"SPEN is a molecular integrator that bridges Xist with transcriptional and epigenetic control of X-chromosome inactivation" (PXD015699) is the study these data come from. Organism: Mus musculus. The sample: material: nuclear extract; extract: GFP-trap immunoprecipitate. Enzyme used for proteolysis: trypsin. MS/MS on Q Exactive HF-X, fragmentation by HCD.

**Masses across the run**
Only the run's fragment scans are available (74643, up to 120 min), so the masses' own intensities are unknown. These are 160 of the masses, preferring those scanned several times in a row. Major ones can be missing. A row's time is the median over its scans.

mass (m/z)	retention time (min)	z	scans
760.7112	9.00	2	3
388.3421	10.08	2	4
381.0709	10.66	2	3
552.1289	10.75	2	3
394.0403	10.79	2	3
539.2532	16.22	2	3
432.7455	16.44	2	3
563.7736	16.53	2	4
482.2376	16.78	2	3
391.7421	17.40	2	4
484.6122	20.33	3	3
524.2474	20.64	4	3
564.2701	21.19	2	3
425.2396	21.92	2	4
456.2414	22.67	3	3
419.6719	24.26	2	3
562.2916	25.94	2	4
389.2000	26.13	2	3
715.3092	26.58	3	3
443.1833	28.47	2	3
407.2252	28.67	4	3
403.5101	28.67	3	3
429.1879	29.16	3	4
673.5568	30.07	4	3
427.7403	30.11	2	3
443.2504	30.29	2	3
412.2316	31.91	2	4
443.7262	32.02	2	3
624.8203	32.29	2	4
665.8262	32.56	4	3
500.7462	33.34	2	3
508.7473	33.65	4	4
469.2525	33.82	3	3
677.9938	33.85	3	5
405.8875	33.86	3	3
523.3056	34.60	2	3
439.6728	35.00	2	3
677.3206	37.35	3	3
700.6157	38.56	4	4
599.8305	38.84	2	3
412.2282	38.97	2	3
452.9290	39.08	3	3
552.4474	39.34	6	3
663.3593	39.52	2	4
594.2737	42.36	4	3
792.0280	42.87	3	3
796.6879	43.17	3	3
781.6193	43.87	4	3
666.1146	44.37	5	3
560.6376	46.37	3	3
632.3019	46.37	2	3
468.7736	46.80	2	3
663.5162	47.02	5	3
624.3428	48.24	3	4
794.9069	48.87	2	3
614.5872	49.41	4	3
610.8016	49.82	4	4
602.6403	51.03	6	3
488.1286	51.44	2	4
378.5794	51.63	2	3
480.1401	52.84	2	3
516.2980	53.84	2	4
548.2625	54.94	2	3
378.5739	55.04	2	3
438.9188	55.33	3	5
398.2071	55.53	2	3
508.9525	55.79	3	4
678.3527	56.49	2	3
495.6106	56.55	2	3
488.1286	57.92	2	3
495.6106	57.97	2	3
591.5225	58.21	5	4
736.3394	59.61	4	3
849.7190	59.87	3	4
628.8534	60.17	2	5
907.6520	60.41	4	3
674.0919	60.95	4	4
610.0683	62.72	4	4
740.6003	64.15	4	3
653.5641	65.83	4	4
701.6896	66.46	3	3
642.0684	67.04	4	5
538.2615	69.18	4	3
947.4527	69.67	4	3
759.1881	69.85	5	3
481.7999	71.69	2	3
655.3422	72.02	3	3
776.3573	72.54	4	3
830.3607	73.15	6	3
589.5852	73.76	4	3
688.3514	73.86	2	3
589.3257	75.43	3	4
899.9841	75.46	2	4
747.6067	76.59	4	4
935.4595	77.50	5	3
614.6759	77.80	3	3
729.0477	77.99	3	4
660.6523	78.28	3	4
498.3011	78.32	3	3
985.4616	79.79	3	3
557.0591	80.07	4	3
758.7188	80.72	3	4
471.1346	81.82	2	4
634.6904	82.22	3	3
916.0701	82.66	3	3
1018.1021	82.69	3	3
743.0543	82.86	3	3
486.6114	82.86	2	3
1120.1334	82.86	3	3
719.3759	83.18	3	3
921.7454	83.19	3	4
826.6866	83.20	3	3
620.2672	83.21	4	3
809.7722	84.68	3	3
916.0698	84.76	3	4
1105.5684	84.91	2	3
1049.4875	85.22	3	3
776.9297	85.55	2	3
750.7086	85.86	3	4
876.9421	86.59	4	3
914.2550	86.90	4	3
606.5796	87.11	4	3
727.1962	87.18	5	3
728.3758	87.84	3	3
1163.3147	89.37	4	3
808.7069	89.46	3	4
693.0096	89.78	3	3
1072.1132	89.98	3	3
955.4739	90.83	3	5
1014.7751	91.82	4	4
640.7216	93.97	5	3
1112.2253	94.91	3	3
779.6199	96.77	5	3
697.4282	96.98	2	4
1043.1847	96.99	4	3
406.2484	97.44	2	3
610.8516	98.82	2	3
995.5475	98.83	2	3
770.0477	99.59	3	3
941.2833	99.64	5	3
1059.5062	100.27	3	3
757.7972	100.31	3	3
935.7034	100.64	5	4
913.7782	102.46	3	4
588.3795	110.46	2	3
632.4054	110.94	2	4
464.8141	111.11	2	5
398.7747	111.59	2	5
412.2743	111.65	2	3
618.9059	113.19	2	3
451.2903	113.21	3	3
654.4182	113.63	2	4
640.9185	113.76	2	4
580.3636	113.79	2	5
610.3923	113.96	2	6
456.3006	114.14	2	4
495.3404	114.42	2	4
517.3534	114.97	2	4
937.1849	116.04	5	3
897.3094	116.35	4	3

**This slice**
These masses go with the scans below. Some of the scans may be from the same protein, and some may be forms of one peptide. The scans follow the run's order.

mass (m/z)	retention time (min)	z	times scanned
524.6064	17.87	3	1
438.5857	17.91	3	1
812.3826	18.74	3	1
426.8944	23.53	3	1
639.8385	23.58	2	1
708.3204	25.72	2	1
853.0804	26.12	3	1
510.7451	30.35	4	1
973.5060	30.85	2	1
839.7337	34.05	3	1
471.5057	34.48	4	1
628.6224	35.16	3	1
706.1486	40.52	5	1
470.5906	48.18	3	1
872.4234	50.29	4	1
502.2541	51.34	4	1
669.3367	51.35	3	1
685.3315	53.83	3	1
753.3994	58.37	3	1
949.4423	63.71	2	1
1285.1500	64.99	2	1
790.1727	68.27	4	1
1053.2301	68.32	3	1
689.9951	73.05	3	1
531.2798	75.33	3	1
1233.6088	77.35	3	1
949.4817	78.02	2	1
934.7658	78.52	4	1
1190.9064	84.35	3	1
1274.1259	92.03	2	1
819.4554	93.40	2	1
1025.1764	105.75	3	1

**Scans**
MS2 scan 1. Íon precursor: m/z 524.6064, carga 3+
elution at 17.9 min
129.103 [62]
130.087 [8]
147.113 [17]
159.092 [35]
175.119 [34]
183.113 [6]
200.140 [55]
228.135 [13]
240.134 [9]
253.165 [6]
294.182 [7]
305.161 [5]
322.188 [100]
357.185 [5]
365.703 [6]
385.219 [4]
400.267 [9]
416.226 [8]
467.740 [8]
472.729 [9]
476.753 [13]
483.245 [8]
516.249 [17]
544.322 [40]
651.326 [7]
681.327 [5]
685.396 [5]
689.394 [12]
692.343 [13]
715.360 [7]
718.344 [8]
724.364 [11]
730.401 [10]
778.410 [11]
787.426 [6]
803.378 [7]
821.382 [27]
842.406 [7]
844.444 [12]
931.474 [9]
Assignments: 129.103 is y1-H2O, 544.322 is y5, 159.092 is imm(W), 147.113 is y1, 844.444 is y8, 730.401 is y6, 240.134 is b2-NH3, 400.267 is y3, 931.474 is y9, 130.087 is y1-NH3, 842.406 is b8, 787.426 is y7, 365.703 is y6++, 385.219 is b3
Peptide call: KQQQQSGGWGSPRK
Estimated probability: 99%
Alternatives: none
From: Leucine-rich repeat and calponin homology domain-containing protein 4 (Lrch4, Q921G6)

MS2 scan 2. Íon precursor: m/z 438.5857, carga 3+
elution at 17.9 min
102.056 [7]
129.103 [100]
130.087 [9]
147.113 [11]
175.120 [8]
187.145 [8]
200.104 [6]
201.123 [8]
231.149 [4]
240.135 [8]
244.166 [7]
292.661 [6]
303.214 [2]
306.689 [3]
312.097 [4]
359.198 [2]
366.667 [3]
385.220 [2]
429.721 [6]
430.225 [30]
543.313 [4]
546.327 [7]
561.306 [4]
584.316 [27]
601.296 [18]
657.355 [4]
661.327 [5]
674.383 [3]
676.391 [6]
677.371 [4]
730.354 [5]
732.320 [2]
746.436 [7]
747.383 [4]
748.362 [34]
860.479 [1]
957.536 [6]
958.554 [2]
Assignments: 129.103 is y1-H2O, 584.316 is b11++, 147.113 is y1, 130.087 is y1-NH3, 201.123 is a2, 244.166 is y2, 102.056 is imm(E), 546.327 is y5, 957.536 is y9, 543.313 is y10++, 657.355 is y6-NH3, 674.383 is y6, 860.479 is y8
Peptide call: VEKPSVQSSKPK
Estimated probability: 99%
Alternatives: none
From: Microtubule-associated protein 6 (Map6, Q7TSJ2)

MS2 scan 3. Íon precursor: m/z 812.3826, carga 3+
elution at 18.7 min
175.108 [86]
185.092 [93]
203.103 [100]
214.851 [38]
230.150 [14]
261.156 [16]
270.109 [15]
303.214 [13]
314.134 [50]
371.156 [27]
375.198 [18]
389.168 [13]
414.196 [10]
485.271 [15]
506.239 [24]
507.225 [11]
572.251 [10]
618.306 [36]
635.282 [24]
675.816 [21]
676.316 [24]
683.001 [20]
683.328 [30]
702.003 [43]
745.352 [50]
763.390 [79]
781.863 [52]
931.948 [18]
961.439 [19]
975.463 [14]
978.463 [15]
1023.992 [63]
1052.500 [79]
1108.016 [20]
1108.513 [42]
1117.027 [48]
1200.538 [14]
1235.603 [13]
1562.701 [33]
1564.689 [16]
Assignments: 203.103 is b2, 185.092 is b2-H2O, 175.108 is a2, 1052.500 is y19++, 1023.992 is y18++, 781.863 is y13++, 314.134 is b3-H2O, 1117.027 is y20++, 702.003 is y19+++, 1108.513 is y20-NH3++, 618.306 is y10++, 1562.701 is y13, 371.156 is b4-H2O, 506.239 is y4, 635.282 is y5, 676.316 is y11++ isotope, 675.816 is y11++, 1108.016 is y20-H2O++, 961.439 is y8-NH3, 375.198 is y3, 931.948 is y16++, 261.156 is y2, 485.271 is int. PSATK, 978.463 is y8, 975.463 is y17++, 1200.538 is b12, 230.150 is int. TK, 1235.603 is y10, 389.168 is b4
Peptide call: TTEGPSATKPDDKEQSKEMNNK
Estimated probability: 99%
Alternatives: none
From: Microtubule-associated protein 6 (Map6, Q7TSJ2)

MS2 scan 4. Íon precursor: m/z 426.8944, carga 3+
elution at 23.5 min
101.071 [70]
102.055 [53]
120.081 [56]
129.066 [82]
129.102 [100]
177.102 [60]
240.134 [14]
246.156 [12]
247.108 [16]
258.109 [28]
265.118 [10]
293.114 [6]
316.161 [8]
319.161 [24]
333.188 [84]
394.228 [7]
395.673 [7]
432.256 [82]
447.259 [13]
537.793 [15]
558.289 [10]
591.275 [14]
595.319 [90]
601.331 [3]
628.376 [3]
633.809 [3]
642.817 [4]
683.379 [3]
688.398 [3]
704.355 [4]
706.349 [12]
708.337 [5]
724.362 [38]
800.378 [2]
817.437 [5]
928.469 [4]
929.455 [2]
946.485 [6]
Assignments: 129.102 is y1-H2O, 333.188 is b3, 101.071 is imm(Q), 177.102 is a2, 120.081 is imm(F), 102.055 is imm(E), 319.161 is y3, 537.793 is y9++, 591.275 is b5, 447.259 is y4, 558.289 is y5-NH3, 316.161 is b3-NH3, 946.485 is y8, 817.437 is y7, 704.355 is b6, 928.469 is y8-H2O, 688.398 is y6, 929.455 is y8-NH3
Peptide call: GFKEEIQKGDK
Estimated probability: 99%
Alternatives: none
From: Bcl-2-associated transcription factor 1 (Bclaf1, Q8K019)

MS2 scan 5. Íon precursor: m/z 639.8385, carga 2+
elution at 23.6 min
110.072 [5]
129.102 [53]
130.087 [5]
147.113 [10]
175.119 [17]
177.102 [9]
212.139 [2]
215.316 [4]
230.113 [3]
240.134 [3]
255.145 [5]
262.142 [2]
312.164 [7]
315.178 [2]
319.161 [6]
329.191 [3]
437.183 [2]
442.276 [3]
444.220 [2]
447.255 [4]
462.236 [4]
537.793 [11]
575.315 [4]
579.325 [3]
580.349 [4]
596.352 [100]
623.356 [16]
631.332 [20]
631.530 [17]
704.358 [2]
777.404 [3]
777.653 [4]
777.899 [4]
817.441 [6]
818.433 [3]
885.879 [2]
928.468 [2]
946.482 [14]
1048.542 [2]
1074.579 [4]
The same neutral mass as scan 4, in a different charge state and at about the same time. Recurring here: that scan's b6, y3, y4, y7, y8 and y9++.
Assignments: 129.102 is y1-H2O, 946.482 is y8, 537.793 is y9++, 147.113 is y1, 177.102 is a2, 817.441 is y7, 319.161 is y3, 130.087 is y1-NH3, 447.255 is y4, 575.315 is y5, 462.236 is b4, 1074.579 is y9, 704.358 is b6, 928.468 is y8-H2O, 262.142 is y2, 444.220 is b4-H2O, 315.178 is b3-H2O
Peptide call: GFKEEIQKGDK
Estimated probability: 99%
Alternatives: none
From: Bcl-2-associated transcription factor 1 (Bclaf1, Q8K019)

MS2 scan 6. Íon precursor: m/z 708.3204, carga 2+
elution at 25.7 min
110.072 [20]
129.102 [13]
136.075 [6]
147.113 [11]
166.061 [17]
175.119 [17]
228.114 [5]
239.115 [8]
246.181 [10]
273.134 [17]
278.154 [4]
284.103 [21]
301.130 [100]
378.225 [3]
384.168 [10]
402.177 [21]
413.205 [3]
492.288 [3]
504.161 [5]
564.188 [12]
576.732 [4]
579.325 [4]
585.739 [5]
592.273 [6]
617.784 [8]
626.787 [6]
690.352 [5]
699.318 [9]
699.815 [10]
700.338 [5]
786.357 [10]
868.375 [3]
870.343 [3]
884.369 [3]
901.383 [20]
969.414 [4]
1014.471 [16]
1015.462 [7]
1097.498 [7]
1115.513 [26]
Assignments: 301.130 is b2, 1115.513 is y10, 402.177 is b3, 901.383 is y8, 110.072 is imm(H), 273.134 is a2, 1014.471 is y9, 129.102 is y1-H2O, 147.113 is y1, 246.181 is y2, 384.168 is b3-H2O, 786.357 is y7, 699.815 is p-NH3++, 699.318 is p-H2O++, 617.784 is y11-H2O++, 239.115 is int. HT, 1097.498 is y10-H2O, 136.075 is imm(Y), 626.787 is y11++, 592.273 is y5, 585.739 is b10++, 576.732 is b10-H2O++
Peptide call: YHTIN[Deamidated]GHNCEVK
Estimated probability: 99%
Alternatives: none
From: Heterogeneous nuclear ribonucleoprotein A3 (Hnrnpa3, Q8BG05)

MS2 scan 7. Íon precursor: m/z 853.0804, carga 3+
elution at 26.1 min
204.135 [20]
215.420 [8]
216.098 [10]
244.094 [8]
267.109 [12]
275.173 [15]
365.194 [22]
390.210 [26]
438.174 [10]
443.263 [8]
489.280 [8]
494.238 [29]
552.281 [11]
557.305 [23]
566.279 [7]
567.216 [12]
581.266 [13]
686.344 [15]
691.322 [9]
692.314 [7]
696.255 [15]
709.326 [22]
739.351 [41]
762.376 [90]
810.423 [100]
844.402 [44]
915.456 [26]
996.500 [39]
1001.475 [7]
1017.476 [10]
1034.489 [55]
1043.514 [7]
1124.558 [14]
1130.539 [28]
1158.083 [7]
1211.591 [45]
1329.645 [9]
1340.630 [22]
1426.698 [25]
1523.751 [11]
Assignments: 762.376 is y16++, 1034.489 is b9, 1130.539 is y12, 915.456 is y10, 1426.698 is y15, 557.305 is y7, 204.135 is y2, 696.255 is b6, 686.344 is y8, 275.173 is y3, 267.109 is int. HE, 567.216 is b5, 1523.751 is y16, 216.098 is a2, 1017.476 is b9-NH3, 438.174 is b4, 1329.645 is y14, 244.094 is b2, 443.263 is y5, 566.279 is b10++, 1043.514 is y11
Peptide call: NEGHEEKPLPPAQSQTQEGGPAAGK
Estimated probability: 99%
Alternatives: none
From: Microtubule-associated protein 6 (Map6, Q7TSJ2)

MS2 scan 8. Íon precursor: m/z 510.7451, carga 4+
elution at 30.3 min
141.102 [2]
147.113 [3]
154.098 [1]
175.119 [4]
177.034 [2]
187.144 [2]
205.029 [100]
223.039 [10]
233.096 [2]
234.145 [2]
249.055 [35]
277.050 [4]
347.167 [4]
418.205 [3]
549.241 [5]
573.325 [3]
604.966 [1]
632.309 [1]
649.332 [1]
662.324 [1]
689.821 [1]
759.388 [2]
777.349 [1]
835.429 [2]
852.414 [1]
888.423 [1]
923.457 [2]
Assignments: 549.241 is b5, 175.119 is y1, 835.429 is y8, 632.309 is y12++, 689.821 is y13++, 649.332 is y6, 662.324 is b6, 777.349 is b7
Peptide call: RYDGGLDSGFHSVDSGSKR
Estimated probability: 90%
Alternatives: none
From: Leucine-rich repeat and calponin homology domain-containing protein 4 (Lrch4, Q921G6)

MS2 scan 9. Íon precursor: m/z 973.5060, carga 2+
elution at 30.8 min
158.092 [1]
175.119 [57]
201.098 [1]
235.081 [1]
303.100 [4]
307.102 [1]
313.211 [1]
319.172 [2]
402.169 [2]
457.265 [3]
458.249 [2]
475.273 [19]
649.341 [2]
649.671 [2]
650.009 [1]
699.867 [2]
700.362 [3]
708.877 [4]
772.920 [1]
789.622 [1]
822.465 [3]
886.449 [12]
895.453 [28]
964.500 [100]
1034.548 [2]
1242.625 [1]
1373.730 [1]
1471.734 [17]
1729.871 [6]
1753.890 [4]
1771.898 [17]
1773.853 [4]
Assignments: 964.500 is p-H2O++, 175.119 is y1, 475.273 is y4, 1471.734 is b13, 1771.898 is b16, 886.449 is b16++, 708.877 is y13++, 303.100 is b2, 1753.890 is b16-H2O, 822.465 is y15++, 700.362 is y13-NH3++, 457.265 is y4-H2O, 1034.548 is b9, 699.867 is y13-H2O++, 402.169 is b3, 458.249 is y4-NH3, 313.211 is y2-H2O, 158.092 is y1-NH3, 772.920 is y14++, 1242.625 is b11-NH3
Peptide call: [Acetyl]-MEVKPPPGRPQPDSGRR
Estimated probability: 90%
Alternatives: none
From: Heterogeneous nuclear ribonucleoprotein A3 (Hnrnpa3, Q8BG05)

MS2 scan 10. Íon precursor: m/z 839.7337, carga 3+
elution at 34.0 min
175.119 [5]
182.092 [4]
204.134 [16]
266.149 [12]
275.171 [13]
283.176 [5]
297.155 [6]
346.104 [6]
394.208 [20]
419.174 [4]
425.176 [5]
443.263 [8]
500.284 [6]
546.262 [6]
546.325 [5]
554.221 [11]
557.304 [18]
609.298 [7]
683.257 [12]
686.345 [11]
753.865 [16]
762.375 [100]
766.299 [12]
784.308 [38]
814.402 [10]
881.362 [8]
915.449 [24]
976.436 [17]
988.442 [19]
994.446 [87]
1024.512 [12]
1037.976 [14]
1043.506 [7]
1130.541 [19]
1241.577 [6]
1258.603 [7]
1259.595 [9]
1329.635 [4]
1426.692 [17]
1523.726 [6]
Assignments: 762.375 is y16++, 994.446 is b9, 784.308 is b7, 915.449 is y10, 394.208 is int. PPAQ, 1130.541 is y12, 557.304 is y7, 1426.692 is y15, 976.436 is b9-H2O, 753.865 is y16-NH3++, 204.134 is y2, 1037.976 is b20++, 275.171 is y3, 683.257 is b6, 266.149 is int. PPA, 766.299 is b7-H2O, 686.345 is y8, 554.221 is b5, 814.402 is y9, 1259.595 is b12, 881.362 is b8, 443.263 is y5, 1258.603 is y13, 1043.506 is y11, 609.298 is int. PPAQSQ, 297.155 is int. PAQ, 500.284 is y6, 1241.577 is b12-H2O, 1523.726 is y16, 425.176 is b4, 1329.635 is y14
Peptide call: TEGHEETPLPPAQSQTQEGGPAAGK
Estimated probability: 99%
Alternatives: none
From: Microtubule-associated protein 6 (Map6, Q7TSJ2)

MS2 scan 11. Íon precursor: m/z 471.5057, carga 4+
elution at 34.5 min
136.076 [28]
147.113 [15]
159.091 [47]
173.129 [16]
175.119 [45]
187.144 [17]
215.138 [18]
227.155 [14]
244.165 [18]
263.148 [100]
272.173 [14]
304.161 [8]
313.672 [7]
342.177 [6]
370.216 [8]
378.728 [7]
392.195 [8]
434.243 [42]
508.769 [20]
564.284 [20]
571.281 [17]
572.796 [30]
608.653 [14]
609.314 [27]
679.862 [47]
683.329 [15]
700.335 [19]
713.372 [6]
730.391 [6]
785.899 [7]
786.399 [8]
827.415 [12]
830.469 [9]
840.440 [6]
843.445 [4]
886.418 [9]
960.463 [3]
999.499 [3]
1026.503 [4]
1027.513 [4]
Assignments: 263.148 is b4++, 679.862 is y10++, 159.091 is imm(W), 175.119 is y1, 434.243 is b7++, 572.796 is y8++, 609.314 is b5-NH3, 564.284 is y8-NH3++, 508.769 is y7++, 700.335 is y5-NH3, 215.138 is int. TL, 187.144 is int. TL-CO, 886.418 is y6-NH3, 304.161 is y2, 786.399 is y12++ isotope, 370.216 is b6++, 313.672 is b5++, 785.899 is y12++, 999.499 is y7-NH3
Peptide call: RRPDTLQLWQERER
Estimated probability: 99%
Alternatives: none
From: Leucine-rich repeat and calponin homology domain-containing protein 4 (Lrch4, Q921G6)

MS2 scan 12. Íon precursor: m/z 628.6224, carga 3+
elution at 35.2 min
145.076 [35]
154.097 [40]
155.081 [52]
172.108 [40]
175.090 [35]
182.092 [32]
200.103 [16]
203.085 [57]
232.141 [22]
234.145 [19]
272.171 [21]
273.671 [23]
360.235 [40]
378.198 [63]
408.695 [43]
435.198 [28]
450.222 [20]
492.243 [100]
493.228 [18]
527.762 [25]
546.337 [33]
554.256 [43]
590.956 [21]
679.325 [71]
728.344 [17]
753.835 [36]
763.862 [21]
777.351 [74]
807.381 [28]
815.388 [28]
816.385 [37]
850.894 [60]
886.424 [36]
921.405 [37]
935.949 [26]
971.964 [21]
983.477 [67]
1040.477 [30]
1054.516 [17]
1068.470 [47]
Relative to scan 8, the neutral mass is about 156.11 Da lighter. Recurring here: scan 8's b7. Shifted by that mass, divided by the ion's charge: that scan's y6 to 493.228 (y5 here), y8 to 679.325 (y7 here), y12++ to 554.256 (y11++ here).
Assignments: 777.351 is b7, 679.325 is y7, 378.198 is y4, 1068.470 is b10, 554.256 is y11++, 408.695 is y8++, 816.385 is y8, 921.405 is b9, 753.835 is b14++, 1040.477 is a10, 435.198 is b3, 234.145 is y2, 493.228 is y5
Peptide call: RYDGGLDSGFHSVDSGSK
Estimated probability: 90%
Alternatives: none
From: Leucine-rich repeat and calponin homology domain-containing protein 4 (Lrch4, Q921G6)
Apparently also in the isolation window: AMAPAEEEVGPR (2+), giving 203.085 is b2, 272.171 is y2, 815.388 is y7, 886.424 is y8, 983.477 is y9, 1054.516 is y10

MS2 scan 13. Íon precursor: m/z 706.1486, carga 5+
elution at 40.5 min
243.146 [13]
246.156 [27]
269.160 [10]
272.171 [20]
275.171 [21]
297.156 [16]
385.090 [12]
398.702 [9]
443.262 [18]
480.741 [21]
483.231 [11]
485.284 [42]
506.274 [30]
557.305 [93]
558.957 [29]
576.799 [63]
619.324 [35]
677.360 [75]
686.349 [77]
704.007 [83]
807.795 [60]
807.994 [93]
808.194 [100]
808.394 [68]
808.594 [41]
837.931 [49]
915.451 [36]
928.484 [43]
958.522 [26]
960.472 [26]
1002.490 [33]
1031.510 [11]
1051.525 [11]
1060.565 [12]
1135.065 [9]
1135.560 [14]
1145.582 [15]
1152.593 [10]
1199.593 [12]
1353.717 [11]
Relative to scan 7, this peptide measures about 969.49 Da heavier. Recurring here: that scan's y3, y5, y7, y8 and y10.
Assignments: 557.305 is y7, 686.349 is y8, 915.451 is y10, 1002.490 is b18++, 275.171 is y3, 443.262 is y5, 297.156 is b4, 1135.560 is b21++ isotope, 483.231 is b5, 1051.525 is y21-H2O++, 269.160 is a4, 1135.065 is b21++, 398.702 is y9-H2O++
Peptide call: AGPAWMVTRNEGHEEKPLPPAQSQTQEGGPAAGK
Estimated probability: 90%
Alternatives: none
From: Microtubule-associated protein 6 (Map6, Q7TSJ2)

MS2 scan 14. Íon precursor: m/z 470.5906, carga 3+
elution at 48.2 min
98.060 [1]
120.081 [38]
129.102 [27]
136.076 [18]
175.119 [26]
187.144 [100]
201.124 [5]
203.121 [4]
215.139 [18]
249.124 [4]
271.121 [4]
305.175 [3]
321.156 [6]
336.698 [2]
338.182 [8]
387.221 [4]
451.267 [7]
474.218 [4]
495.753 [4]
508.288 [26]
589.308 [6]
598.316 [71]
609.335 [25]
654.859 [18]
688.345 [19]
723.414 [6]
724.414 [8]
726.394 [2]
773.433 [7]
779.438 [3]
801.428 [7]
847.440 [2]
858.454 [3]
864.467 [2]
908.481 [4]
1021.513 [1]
Assignments: 187.144 is a2, 598.316 is y10++, 508.288 is y4, 175.119 is y1, 609.335 is y5, 688.345 is b6, 136.076 is imm(Y), 654.859 is y11++, 215.139 is b2, 338.182 is y2, 773.433 is a7, 451.267 is y3, 801.428 is b7, 321.156 is y2-NH3, 589.308 is y10-H2O++, 908.481 is y8, 779.438 is y7, 305.175 is y5++
Peptide call: TLMREGITGLYR
Estimated probability: 99%
Alternatives: none
From: Mitochondrial carnitine/acylcarnitine carrier protein (Slc25a20, Q9Z2Z6)

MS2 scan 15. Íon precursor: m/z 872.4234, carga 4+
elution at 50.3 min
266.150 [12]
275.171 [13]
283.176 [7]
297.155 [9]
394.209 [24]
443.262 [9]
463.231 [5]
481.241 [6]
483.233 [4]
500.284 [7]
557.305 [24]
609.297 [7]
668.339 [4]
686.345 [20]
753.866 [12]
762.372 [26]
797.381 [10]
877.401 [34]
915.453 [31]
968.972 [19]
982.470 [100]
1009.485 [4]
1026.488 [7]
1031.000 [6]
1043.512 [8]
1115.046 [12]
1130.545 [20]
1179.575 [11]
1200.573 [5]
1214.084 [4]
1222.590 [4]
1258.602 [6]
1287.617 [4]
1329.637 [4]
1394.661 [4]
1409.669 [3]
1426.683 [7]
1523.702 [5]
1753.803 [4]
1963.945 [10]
Relative to scan 10, this peptide measures about 969.49 Da heavier. The peaks in common include scan 10's y8, y10, y11, y12, y13, y14, y15 and y16++. Shifted by that mass: that scan's b4 to 1394.661 (b13 here), b5 to 1523.702 (b14 here), b7 to 1753.803 (b16 here), b9 to 1963.945 (b18 here).
Assignments: 982.470 is b18++, 877.401 is b16++, 915.453 is y10, 762.372 is y16++, 557.305 is y7, 394.209 is int. PPAQ, 1130.545 is y12, 686.345 is y8, 275.171 is y3, 1115.046 is b21++, 266.150 is int. PPA, 753.866 is y16-NH3++, 1963.945 is b18, 797.381 is y9-NH3, 443.262 is y5, 297.155 is b4, 1043.512 is y11, 500.284 is y6, 1426.683 is y15, 609.297 is int. PPAQSQ, 1026.488 is y11-NH3, 1031.000 is b19++, 1258.602 is y13, 481.241 is int. PPAQS, 1200.573 is b11, 1523.702 is b14, 1222.590 is b23++, 483.233 is b5, 1214.084 is b23-NH3++, 1329.637 is y14, 1394.661 is b13, 668.339 is y8-H2O, 1753.803 is b16, 1409.669 is y15-NH3
Peptide call: AGPAWMVTRTEGHEETPLPPAQSQTQEGGPAAGK
Estimated probability: 99%
Alternatives: none
From: Microtubule-associated protein 6 (Map6, Q7TSJ2)

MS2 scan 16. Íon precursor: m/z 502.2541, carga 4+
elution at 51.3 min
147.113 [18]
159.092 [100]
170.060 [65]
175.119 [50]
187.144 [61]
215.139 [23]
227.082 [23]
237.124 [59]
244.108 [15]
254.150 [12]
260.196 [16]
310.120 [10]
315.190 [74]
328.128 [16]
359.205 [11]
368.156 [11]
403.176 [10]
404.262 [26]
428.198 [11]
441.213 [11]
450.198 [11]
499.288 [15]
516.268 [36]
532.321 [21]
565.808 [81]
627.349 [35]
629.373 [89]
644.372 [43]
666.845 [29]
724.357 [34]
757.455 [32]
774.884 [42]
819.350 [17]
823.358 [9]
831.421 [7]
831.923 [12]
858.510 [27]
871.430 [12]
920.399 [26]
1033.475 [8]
Assignments: 159.092 is imm(W), 629.373 is y5, 565.808 is y9++, 315.190 is y5++, 187.144 is int. TL-CO, 175.119 is y1, 774.884 is y13++, 516.268 is y8++, 724.357 is y12++, 666.845 is y11++, 404.262 is y3, 215.139 is int. TL, 532.321 is y4, 244.108 is b2, 831.923 is y14++ isotope, 403.176 is int. MRD, 831.421 is y14++
Peptide call: WGTLTDCVVMRDPQTKR
Estimated probability: 99%
Alternatives: none
From: Heterogeneous nuclear ribonucleoprotein A3 (Hnrnpa3, Q8BG05)

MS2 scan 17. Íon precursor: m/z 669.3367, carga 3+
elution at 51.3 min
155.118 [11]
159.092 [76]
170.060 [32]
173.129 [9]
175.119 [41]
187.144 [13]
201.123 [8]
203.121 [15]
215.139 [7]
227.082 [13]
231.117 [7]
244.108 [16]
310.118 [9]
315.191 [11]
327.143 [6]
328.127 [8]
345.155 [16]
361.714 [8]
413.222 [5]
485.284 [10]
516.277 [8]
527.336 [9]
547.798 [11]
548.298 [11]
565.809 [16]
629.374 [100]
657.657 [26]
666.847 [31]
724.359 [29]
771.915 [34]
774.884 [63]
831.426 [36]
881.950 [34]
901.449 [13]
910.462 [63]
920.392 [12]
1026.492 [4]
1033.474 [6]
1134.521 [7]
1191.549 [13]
The same neutral mass as scan 16, at another charge and at about the same time. The peaks in common include that scan's y5, y5++, y8++, y9++, y11++, y12++, y13++ and y14++.
Assignments: 629.374 is y5, 159.092 is imm(W), 774.884 is y13++, 910.462 is y16++, 175.119 is y1, 831.426 is y14++, 881.950 is y15++, 666.847 is y11++, 724.359 is y12++, 345.155 is b3, 565.809 is y9++, 244.108 is b2, 203.121 is int. VM-CO, 187.144 is int. TL-CO, 901.449 is y16-H2O++, 315.191 is y5++, 516.277 is y8++, 215.139 is int. TL, 231.117 is int. VM, 327.143 is b3-H2O
Peptide call: WGTLTDCVVMRDPQTKR
Estimated probability: 99%
Alternatives: none
From: Heterogeneous nuclear ribonucleoprotein A3 (Hnrnpa3, Q8BG05)

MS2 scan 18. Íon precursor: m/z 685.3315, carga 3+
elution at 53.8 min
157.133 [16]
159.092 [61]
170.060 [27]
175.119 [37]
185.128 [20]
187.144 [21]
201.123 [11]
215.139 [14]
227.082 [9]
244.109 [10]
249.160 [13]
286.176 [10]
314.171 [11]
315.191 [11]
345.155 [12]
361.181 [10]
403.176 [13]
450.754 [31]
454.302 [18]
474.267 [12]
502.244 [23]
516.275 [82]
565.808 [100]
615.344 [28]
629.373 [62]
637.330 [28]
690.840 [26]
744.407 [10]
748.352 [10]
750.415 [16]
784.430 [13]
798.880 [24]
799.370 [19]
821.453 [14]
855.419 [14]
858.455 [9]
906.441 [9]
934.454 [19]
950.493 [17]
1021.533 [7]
Relative to scan 17, the neutral mass is about 47.98 Da heavier. Recurring here: that scan's b2, b3, y1, y5, y5++, y8++ and y9++. Moved by the same mass, divided by the ion's charge: that scan's y11++ to 690.840, y12++ to 748.352, y13++ to 798.880, y14++ to 855.419, y16++ to 934.454.
Assignments: 565.808 is y9++, 516.275 is y8++, 629.373 is y5, 159.092 is imm(W), 175.119 is y1, 450.754 is y7++, 615.344 is y10++, 690.840 is y11++, 798.880 is y13++, 502.244 is int. VMRD, 187.144 is int. TL-CO, 934.454 is y16++, 215.139 is int. TL, 855.419 is y14++, 403.176 is int. MRD, 345.155 is b3, 315.191 is y5++, 244.109 is b2, 748.352 is y12++, 744.407 is y6
Peptide call: WGTLTDC[Trioxidation]VVMRDPQTKR
Estimated probability: 90%
Alternatives: none
From: Heterogeneous nuclear ribonucleoprotein A3 (Hnrnpa3, Q8BG05)

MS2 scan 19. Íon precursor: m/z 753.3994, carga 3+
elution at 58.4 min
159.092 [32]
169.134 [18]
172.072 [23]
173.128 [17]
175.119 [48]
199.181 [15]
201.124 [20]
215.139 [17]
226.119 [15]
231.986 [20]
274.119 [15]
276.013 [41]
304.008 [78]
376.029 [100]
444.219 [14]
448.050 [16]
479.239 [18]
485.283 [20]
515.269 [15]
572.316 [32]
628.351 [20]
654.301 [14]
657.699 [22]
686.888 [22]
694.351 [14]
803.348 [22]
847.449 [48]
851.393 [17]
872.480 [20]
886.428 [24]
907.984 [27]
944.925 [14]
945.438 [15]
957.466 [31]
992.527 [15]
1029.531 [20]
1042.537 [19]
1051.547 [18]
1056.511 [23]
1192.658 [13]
Assignments: 175.119 is y1, 957.466 is b9, 907.984 is y17++, 886.428 is b8, 1056.511 is b10, 657.699 is y18+++, 686.888 is y13++, 872.480 is y16++, 628.351 is b6, 1042.537 is b20++, 479.239 is b9++, 515.269 is y4-NH3, 444.219 is b4
Peptide call: SAERALEEAVATGTLNLSNRR
Estimated probability: 90%
Alternatives: none
From: Leucine-rich repeat and calponin homology domain-containing protein 4 (Lrch4, Q921G6)

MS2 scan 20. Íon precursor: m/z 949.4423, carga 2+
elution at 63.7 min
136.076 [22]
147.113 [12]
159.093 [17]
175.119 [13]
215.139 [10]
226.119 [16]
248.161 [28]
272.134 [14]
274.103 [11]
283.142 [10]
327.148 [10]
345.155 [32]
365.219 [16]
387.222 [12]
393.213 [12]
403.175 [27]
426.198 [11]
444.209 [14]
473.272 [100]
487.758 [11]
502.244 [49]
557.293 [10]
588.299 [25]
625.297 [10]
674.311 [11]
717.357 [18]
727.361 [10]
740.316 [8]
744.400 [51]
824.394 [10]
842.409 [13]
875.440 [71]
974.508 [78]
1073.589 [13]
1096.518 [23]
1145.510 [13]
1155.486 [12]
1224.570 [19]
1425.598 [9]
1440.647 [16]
Against scan 18, the neutral mass is about 156.10 Da lighter. The peaks in common include scan 18's b3. Shifted by that mass, divided by the ion's charge: that scan's y5 to 473.272 (y4 here), y6 to 588.299 (y5 here), y9++ to 487.758 (y8++ here).
Assignments: 473.272 is y4, 974.508 is y8, 875.440 is y7, 744.400 is y6, 502.244 is int. VMRD, 345.155 is b3, 248.161 is y2, 403.175 is int. MRD, 588.299 is y5, 1224.570 is y10, 159.093 is imm(W), 1440.647 is y12, 226.119 is int. PQ, 272.134 is int. RD, 147.113 is y1, 487.758 is y8++, 674.311 is b6, 215.139 is int. TL, 327.148 is b3-H2O
Peptide call: WGTLTDC[Trioxidation]VVMRDPQTK
Estimated probability: 90%
Alternatives: none
From: Heterogeneous nuclear ribonucleoprotein A3 (Hnrnpa3, Q8BG05)

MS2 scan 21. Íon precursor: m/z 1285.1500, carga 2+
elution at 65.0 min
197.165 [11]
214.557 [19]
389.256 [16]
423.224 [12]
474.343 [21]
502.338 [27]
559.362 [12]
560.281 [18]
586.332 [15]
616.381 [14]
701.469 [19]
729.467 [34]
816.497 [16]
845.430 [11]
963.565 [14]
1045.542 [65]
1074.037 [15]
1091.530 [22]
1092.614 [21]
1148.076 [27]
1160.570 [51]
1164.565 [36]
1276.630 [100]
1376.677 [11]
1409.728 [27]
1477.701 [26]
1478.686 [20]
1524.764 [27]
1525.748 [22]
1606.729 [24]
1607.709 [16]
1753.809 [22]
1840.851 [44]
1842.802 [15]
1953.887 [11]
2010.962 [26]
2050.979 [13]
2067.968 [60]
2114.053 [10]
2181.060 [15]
Assignments: 1276.630 is p-NH3++, 1045.542 is y8, 2067.968 is y18, 1160.570 is y9, 1840.851 is y15, 1164.565 is y20++, 729.467 is b7, 1524.764 is b14, 502.338 is b4, 1409.728 is b13, 2010.962 is y17, 1477.701 is y12, 1606.729 is y13, 1753.809 is y14, 1092.614 is b10, 474.343 is a4, 701.469 is a7, 560.281 is y4, 816.497 is b8, 389.256 is b3, 2181.060 is y19, 1074.037 is b19++, 616.381 is b6, 963.565 is b9, 559.362 is b5, 423.224 is y3, 845.430 is y6, 1953.887 is y16
Peptide call: KLFIGGLSFETTDDSLREHFEK
Estimated probability: 99%
Alternatives: none
From: Heterogeneous nuclear ribonucleoprotein A3 (Hnrnpa3, Q8BG05)

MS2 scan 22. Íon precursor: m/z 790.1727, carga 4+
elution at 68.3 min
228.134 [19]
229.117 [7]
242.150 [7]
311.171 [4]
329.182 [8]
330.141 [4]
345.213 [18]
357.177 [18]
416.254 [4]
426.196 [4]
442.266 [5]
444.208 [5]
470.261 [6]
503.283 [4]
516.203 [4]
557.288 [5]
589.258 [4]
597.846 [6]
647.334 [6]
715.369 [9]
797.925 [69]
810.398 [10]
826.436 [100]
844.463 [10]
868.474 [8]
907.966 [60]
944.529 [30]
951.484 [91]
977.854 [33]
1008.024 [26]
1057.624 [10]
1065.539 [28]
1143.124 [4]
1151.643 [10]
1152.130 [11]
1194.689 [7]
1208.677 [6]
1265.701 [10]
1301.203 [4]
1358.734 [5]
Assignments: 944.529 is y9, 228.134 is b2, 345.213 is y3, 357.177 is int. DIQ, 1265.701 is y12, 1151.643 is y21++, 1057.624 is y10, 329.182 is b3, 1194.689 is y11, 597.846 is y11++, 442.266 is int. ILQS, 426.196 is b4-NH3, 311.171 is b3-H2O, 416.254 is y4, 503.283 is y5, 330.141 is int. TNN, 1301.203 is y24++, 1143.124 is y21-NH3++
Peptide call: NITNNADIQQINRPSNVAHILQSLSAPTK
Estimated probability: 90%
Alternatives: none
From: PAX-interacting protein 1 (Paxip1, Q6NZQ4)

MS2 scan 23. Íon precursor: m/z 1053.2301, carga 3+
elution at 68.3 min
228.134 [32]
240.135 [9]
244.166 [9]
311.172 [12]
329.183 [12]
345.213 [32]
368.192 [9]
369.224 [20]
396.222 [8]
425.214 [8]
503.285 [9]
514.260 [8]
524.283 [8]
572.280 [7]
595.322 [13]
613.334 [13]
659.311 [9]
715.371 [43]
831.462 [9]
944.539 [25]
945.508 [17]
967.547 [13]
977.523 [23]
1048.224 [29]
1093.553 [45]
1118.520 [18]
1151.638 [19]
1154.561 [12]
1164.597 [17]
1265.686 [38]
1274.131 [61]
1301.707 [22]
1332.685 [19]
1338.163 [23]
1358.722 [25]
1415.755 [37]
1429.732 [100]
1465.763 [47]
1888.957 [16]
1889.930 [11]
Same neutral mass as scan 22, at another charge and at about the same time. Recurring here: that scan's b2, b3, y3, y5, y9 and y21++.
Assignments: 1465.763 is y27++, 1265.686 is y23++, 345.213 is y3, 228.134 is b2, 944.539 is y9, 977.523 is y27+++, 1151.638 is y21++, 329.183 is b3, 311.172 is b3-H2O, 831.462 is y8, 503.285 is y5, 425.214 is b4-H2O
Peptide call: NITNNADIQQINRPSNVAHILQSLSAPTK
Estimated probability: 90%
Alternatives: none
From: PAX-interacting protein 1 (Paxip1, Q6NZQ4)
Apparently also in the isolation window: VGGASLGAPAAFGQSPFSQPPAAPHQNTFPPR (3+), giving 369.224 is y3, 613.334 is b8, 1093.553 is y9, 1164.597 is y10, 1332.685 is y12, 1429.732 is y13, 1888.957 is y17

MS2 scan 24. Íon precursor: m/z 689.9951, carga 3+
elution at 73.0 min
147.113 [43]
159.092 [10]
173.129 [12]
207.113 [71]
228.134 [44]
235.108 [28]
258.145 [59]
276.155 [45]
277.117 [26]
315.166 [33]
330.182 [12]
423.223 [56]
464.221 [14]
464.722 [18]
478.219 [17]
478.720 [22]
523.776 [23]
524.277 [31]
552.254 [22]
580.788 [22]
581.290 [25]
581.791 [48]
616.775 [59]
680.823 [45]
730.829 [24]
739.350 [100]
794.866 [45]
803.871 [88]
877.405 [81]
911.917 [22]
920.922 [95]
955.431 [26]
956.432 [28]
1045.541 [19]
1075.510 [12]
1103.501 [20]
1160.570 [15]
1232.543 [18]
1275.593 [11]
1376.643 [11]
Compared with scan 21, the neutral mass is about 501.32 Da lighter. Shared peaks include that scan's y3, y8 and y9. Shifted by that mass: scan 21's b8 to 315.166 (b4 here).
Assignments: 739.350 is y12++, 920.922 is y15++, 803.871 is y13++, 877.405 is y14++, 207.113 is int. SF-CO, 258.145 is y2-H2O, 423.223 is y3, 794.866 is y13-H2O++, 276.155 is y2, 228.134 is b3, 147.113 is y1, 315.166 is b4, 235.108 is int. SF, 277.117 is int. FE, 581.290 is y9++ isotope, 730.829 is y12-NH3++, 911.917 is y15-H2O++, 580.788 is y9++, 1045.541 is y8, 1160.570 is y9, 1275.593 is y10, 1376.643 is y11
Peptide call: GGLSFETTDDSLREHFEK
Estimated probability: 99%
Alternatives: none
From: Heterogeneous nuclear ribonucleoprotein A3 (Hnrnpa3, Q8BG05)

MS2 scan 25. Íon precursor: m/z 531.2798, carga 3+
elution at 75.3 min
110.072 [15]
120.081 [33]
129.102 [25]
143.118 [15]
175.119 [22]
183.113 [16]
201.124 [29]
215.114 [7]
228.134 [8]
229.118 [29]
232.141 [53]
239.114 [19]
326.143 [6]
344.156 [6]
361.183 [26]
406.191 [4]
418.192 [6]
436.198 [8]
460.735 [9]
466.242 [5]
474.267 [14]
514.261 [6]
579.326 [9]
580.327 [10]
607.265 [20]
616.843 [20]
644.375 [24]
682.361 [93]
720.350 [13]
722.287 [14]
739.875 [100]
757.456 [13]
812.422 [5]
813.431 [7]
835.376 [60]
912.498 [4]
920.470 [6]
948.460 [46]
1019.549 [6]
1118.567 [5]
Assignments: 739.875 is y13++, 682.361 is y12++, 835.376 is b7, 232.141 is y2, 948.460 is b8, 120.081 is imm(F), 229.118 is b2, 201.124 is a2, 361.183 is y3, 644.375 is y6, 175.119 is y1, 616.843 is y11++, 474.267 is y4, 757.456 is y7, 720.350 is b6, 579.326 is y10-H2O++, 215.114 is y2-NH3, 1019.549 is y9, 920.470 is a8, 418.192 is b7++, 514.261 is y5-NH3, 344.156 is y3-NH3, 1118.567 is b10
Peptide call: IDMGRFDLIGLEGR
Estimated probability: 99%
Alternatives: none
From: Snf2-related CREBBP activator protein (Srcap, A0A087WQ44)

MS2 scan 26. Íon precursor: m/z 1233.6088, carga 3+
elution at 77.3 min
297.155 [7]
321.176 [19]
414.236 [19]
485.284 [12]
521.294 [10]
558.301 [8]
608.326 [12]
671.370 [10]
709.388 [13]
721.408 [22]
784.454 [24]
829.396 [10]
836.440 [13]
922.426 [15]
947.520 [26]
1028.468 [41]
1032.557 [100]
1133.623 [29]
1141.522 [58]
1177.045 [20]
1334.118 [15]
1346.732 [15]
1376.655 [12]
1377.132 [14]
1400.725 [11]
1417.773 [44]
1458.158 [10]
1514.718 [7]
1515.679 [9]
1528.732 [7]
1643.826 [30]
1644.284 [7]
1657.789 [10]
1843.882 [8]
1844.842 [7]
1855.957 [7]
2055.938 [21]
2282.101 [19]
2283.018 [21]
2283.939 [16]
Assignments: 1032.557 is y10, 1141.522 is y21++, 1417.773 is b14, 1028.468 is y19++, 1133.623 is b11, 947.520 is b9, 784.454 is b8, 721.408 is y7, 2055.938 is y19, 1177.045 is y22++, 2282.101 is b22-H2O, 321.176 is y3, 414.236 is b4, 1334.118 is b25++, 1346.732 is b13, 922.426 is y17++, 709.388 is b14++, 836.440 is y8, 608.326 is y6, 1376.655 is y26++, 1400.725 is b14-NH3, 1458.158 is y27++, 829.396 is y15++, 671.370 is b7, 1657.789 is y15, 521.294 is y5, 1843.882 is y17, 558.301 is b11-H2O++, 1855.957 is b18, 1528.732 is y14, 1514.718 is y28++
Peptide call: KLGDGSLLYSVVNAPEPDADEEETHPVDLSSLSSK
Estimated probability: 90%
Alternatives: none
From: Bromodomain-containing protein 9 (Brd9, Q3UQU0)

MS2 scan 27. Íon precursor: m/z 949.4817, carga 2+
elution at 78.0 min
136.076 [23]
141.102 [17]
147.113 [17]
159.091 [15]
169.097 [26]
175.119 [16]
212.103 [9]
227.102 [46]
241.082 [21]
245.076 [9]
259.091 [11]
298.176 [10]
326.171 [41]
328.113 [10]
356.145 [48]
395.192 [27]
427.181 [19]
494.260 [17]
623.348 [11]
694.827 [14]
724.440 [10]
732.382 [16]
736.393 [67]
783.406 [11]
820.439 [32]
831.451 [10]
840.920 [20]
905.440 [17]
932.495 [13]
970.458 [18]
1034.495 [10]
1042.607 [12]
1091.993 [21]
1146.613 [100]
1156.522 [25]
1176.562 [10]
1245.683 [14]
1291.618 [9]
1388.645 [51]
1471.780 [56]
Assignments: 1146.613 is y9, 736.393 is y12++, 1471.780 is y12, 356.145 is b3, 227.102 is int. EP, 326.171 is int. PEV, 820.439 is y14++, 395.192 is int. EPAP, 169.097 is int. PA, 241.082 is b2-H2O, 427.181 is b4, 147.113 is y1, 141.102 is int. PA-CO, 494.260 is int. PAPEV, 1245.683 is y10, 623.348 is y10++, 259.091 is b2
Peptide call: [Acetyl]-SEPAPEVPEELFREVK
Estimated probability: 90%
Alternatives: none
From: PAX-interacting protein 1 (Paxip1, Q6NZQ4)
Apparently also in the isolation window: RAFLQAILEHEEQDEEEDEVPDDETVNQMIAR (4+), giving 175.119 is y1, 732.382 is y6, 831.451 is y7, 932.495 is y8, 1042.607 is b9, 1176.562 is y10, 1388.645 is y12

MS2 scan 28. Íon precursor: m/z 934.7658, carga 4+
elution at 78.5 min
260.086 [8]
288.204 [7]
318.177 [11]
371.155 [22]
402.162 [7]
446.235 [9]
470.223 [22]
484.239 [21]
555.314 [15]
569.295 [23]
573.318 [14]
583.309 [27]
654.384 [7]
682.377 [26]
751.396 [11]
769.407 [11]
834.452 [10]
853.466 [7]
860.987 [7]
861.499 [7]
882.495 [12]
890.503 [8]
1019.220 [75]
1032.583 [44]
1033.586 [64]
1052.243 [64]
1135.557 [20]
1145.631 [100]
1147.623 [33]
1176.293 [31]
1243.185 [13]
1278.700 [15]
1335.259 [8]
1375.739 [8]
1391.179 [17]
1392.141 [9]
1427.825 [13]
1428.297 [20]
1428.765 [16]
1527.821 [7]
Assignments: 1145.631 is y10, 583.309 is b6, 682.377 is b7, 569.295 is int. PSGEVV, 470.223 is int. PSGEV, 371.155 is int. PSGE, 484.239 is b5, 555.314 is a6, 1278.700 is y25++, 573.318 is y10++, 1243.185 is y24++, 882.495 is b9, 751.396 is b8-H2O, 318.177 is y3, 769.407 is b8, 834.452 is y7, 446.235 is y4, 1335.259 is y26++, 890.503 is y26+++, 1527.821 is y30++, 654.384 is a7
Peptide call: LPSGEVVSIGQLASLAQRPVTSAGGSKPLTFQIQGNK
Estimated probability: 90%
Alternatives: none
From: Snf2-related CREBBP activator protein (Srcap, A0A087WQ44)

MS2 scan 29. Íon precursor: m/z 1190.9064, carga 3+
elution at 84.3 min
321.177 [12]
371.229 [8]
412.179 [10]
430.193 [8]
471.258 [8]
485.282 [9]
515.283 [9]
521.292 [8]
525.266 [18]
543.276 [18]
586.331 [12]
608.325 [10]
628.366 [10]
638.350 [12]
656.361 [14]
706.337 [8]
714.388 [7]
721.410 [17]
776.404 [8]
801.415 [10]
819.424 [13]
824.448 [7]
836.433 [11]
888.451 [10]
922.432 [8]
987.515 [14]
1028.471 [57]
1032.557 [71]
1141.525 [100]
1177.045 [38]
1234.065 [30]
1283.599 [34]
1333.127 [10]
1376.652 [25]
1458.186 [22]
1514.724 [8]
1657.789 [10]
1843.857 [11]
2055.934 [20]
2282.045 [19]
Relative to scan 26, this peptide measures about 128.11 Da lighter. Recurring here: that scan's y17++, y19, y19++, y21++, y22++, y26++, y27++ and y28++. Shifted by that mass: scan 26's b7 to 543.276 (b6 here), b8 to 656.361 (b7 here), b9 to 819.424 (b8 here).
Assignments: 1141.525 is y21++, 1032.557 is y10, 1028.471 is y19++, 1177.045 is y22++, 1283.599 is y24++, 1234.065 is y23++, 1376.652 is y26++, 1458.186 is y27++, 2055.934 is y19, 2282.045 is y21, 525.266 is b6-H2O, 543.276 is b6, 721.410 is y7, 656.361 is b7, 987.515 is b10-H2O, 819.424 is b8, 321.177 is y3, 638.350 is b7-H2O, 1843.857 is y17, 836.433 is y8, 801.415 is b8-H2O, 628.366 is a7, 1657.789 is y15, 412.179 is b5-H2O, 1333.127 is y25++, 888.451 is b9-H2O, 608.325 is y6, 515.283 is a6, 430.193 is b5, 1514.724 is y28++, 922.432 is y17++, 521.292 is y5, 371.229 is int. GSLL
Peptide call: LGDGSLLYSVVNAPEPDADEEETHPVDLSSLSSK
Estimated probability: 99%
Alternatives: none
From: Bromodomain-containing protein 9 (Brd9, Q3UQU0)

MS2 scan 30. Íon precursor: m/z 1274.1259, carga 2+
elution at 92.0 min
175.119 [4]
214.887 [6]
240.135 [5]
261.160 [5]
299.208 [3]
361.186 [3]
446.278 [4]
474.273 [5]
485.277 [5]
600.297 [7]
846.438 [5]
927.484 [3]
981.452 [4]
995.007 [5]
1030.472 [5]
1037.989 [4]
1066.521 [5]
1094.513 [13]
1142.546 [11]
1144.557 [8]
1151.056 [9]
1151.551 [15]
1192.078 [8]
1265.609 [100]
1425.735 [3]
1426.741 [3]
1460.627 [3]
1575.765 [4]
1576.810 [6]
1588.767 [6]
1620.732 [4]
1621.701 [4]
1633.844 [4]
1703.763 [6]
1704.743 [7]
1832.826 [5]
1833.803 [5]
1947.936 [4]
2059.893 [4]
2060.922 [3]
Assignments: 1265.609 is p-NH3++, 1094.513 is y18++, 1192.078 is b20-H2O++, 1703.763 is y13, 1066.521 is y8, 1832.826 is y14, 474.273 is b5, 240.135 is y2-H2O, 261.160 is b2, 446.278 is a5, 299.208 is int. GIK, 361.186 is int. FVGG
Peptide call: IFVGGIKEDTEEYNLRDYFE[Dehydrated]K
Estimated probability: 30%
Alternatives: none
From: Heterogeneous nuclear ribonucleoprotein A3 (Hnrnpa3, Q8BG05), if the peptide is right

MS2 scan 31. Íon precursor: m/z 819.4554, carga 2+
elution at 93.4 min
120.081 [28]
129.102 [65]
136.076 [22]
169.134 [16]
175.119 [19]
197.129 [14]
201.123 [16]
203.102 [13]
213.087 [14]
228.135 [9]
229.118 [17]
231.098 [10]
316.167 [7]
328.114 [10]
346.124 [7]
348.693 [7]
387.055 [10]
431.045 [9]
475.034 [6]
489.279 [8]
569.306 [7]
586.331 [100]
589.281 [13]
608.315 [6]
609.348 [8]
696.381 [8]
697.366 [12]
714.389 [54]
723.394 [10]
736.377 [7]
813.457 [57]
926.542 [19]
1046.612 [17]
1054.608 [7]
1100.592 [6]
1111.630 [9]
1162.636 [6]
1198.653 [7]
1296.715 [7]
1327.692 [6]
Assignments: 129.102 is y1-H2O, 229.118 is b2, 201.123 is a2, 589.281 is y5, 696.381 is y13-H2O++, 1296.715 is y12, 1100.592 is y10
Peptide call: DLLPVAVDILPESEK
Estimated probability: 90%
Alternatives: none
From: Snf2-related CREBBP activator protein (Srcap, A0A087WQ44)
Apparently also in the isolation window: TEDPDLPAFYFDPLINPISHR (3+), giving 175.119 is y1, 231.098 is b2, 346.124 is b3, 609.348 is y5, 723.394 is y6, 1046.612 is y9

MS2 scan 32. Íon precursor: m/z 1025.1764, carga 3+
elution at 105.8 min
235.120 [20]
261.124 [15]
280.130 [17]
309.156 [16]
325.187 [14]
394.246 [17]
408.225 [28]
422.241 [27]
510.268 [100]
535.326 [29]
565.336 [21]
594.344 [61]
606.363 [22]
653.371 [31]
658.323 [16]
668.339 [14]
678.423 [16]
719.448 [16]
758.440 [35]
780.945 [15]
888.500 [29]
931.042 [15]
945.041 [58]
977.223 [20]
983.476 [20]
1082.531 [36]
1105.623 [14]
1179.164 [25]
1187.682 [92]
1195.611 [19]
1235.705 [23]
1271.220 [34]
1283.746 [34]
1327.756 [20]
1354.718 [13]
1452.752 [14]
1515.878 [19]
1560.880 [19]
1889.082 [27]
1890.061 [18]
Assignments: 1082.531 is b10, 408.225 is y3, 1195.611 is b11, 280.130 is y2, 658.323 is y5, 668.339 is b13-H2O++, 1452.752 is b14
Peptide call: GIDVHNAEFVLTGVLTQTLDYESYKFN
Estimated probability: 90%
Alternatives: none
From: PAX-interacting protein 1 (Paxip1, Q6NZQ4)

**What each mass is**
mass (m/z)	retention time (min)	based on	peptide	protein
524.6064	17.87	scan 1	KQQQQSGGWGSPRK	Lrch4
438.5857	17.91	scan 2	VEKPSVQSSKPK	Map6
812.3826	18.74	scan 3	TTEGPSATKPDDKEQSKEMNNK	Map6
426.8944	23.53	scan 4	GFKEEIQKGDK	Bclaf1
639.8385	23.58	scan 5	GFKEEIQKGDK	Bclaf1
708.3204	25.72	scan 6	YHTIN[Deamidated]GHNCEVK	Hnrnpa3
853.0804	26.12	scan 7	NEGHEEKPLPPAQSQTQEGGPAAGK	Map6
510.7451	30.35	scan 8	RYDGGLDSGFHSVDSGSKR	Lrch4
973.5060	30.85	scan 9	[Acetyl]-MEVKPPPGRPQPDSGRR	Hnrnpa3
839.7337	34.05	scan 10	TEGHEETPLPPAQSQTQEGGPAAGK	Map6
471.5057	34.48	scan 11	RRPDTLQLWQERER	Lrch4
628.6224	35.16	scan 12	RYDGGLDSGFHSVDSGSK	Lrch4
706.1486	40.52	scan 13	AGPAWMVTRNEGHEEKPLPPAQSQTQEGGPAAGK	Map6
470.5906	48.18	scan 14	TLMREGITGLYR	Slc25a20
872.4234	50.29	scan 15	AGPAWMVTRTEGHEETPLPPAQSQTQEGGPAAGK	Map6
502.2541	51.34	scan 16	WGTLTDCVVMRDPQTKR	Hnrnpa3
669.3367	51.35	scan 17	WGTLTDCVVMRDPQTKR	Hnrnpa3
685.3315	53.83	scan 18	WGTLTDC[Trioxidation]VVMRDPQTKR	Hnrnpa3
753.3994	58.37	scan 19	SAERALEEAVATGTLNLSNRR	Lrch4
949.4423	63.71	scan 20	WGTLTDC[Trioxidation]VVMRDPQTK	Hnrnpa3
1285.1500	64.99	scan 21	KLFIGGLSFETTDDSLREHFEK	Hnrnpa3
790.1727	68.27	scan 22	NITNNADIQQINRPSNVAHILQSLSAPTK	Paxip1
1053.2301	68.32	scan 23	NITNNADIQQINRPSNVAHILQSLSAPTK	Paxip1
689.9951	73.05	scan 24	GGLSFETTDDSLREHFEK	Hnrnpa3
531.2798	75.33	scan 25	IDMGRFDLIGLEGR	Srcap
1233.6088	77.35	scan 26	KLGDGSLLYSVVNAPEPDADEEETHPVDLSSLSSK	Brd9
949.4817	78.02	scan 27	[Acetyl]-SEPAPEVPEELFREVK	Paxip1
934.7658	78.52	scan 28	LPSGEVVSIGQLASLAQRPVTSAGGSKPLTFQIQGNK	Srcap
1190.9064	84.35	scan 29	LGDGSLLYSVVNAPEPDADEEETHPVDLSSLSSK	Brd9
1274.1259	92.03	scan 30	IFVGGIKEDTEEYNLRDYFE[Dehydrated]K (only a guess)	Hnrnpa3, if the peptide is right
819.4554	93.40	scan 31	DLLPVAVDILPESEK	Srcap
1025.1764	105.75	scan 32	GIDVHNAEFVLTGVLTQTLDYESYKFN	Paxip1

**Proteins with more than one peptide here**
- Scans 1, 8, 11, 12 and 19: 5 peptides of Leucine-rich repeat and calponin homology domain-containing protein 4 (Lrch4, Q921G6). These scans cover residues 33-53, 293-311 and 403-430 of its 680 residues.
- Scans 2, 3, 7, 10, 13 and 15: 6 peptides of Microtubule-associated protein 6 (Map6, Q7TSJ2). These scans cover residues 239-272, 331-364, 503-514 and 541-562 of its 906 residues.
- Scans 6, 9, 16, 17, 18, 20, 21 and 24: 6 peptides of Heterogeneous nuclear ribonucleoprotein A3 (Hnrnpa3, Q8BG05). These scans cover residues 1-17, 36-74 and 188-199 of its 379 residues. Scan 30 may belong here too.
- Scans 22, 23, 27 and 32: 3 peptides of PAX-interacting protein 1 (Paxip1, Q6NZQ4). These scans cover residues 2-17, 335-363 and 1030-1056 of its 1056 residues.
- Scans 25, 28 and 31: 3 peptides of Snf2-related CREBBP activator protein (Srcap, A0A087WQ44). These scans cover residues 953-966, 1191-1227 and 2631-2645 of its 3271 residues.
- Scans 26 and 29: 2 peptides of Bromodomain-containing protein 9 (Brd9, Q3UQU0). These scans cover residues 327-361 of its 596 residues.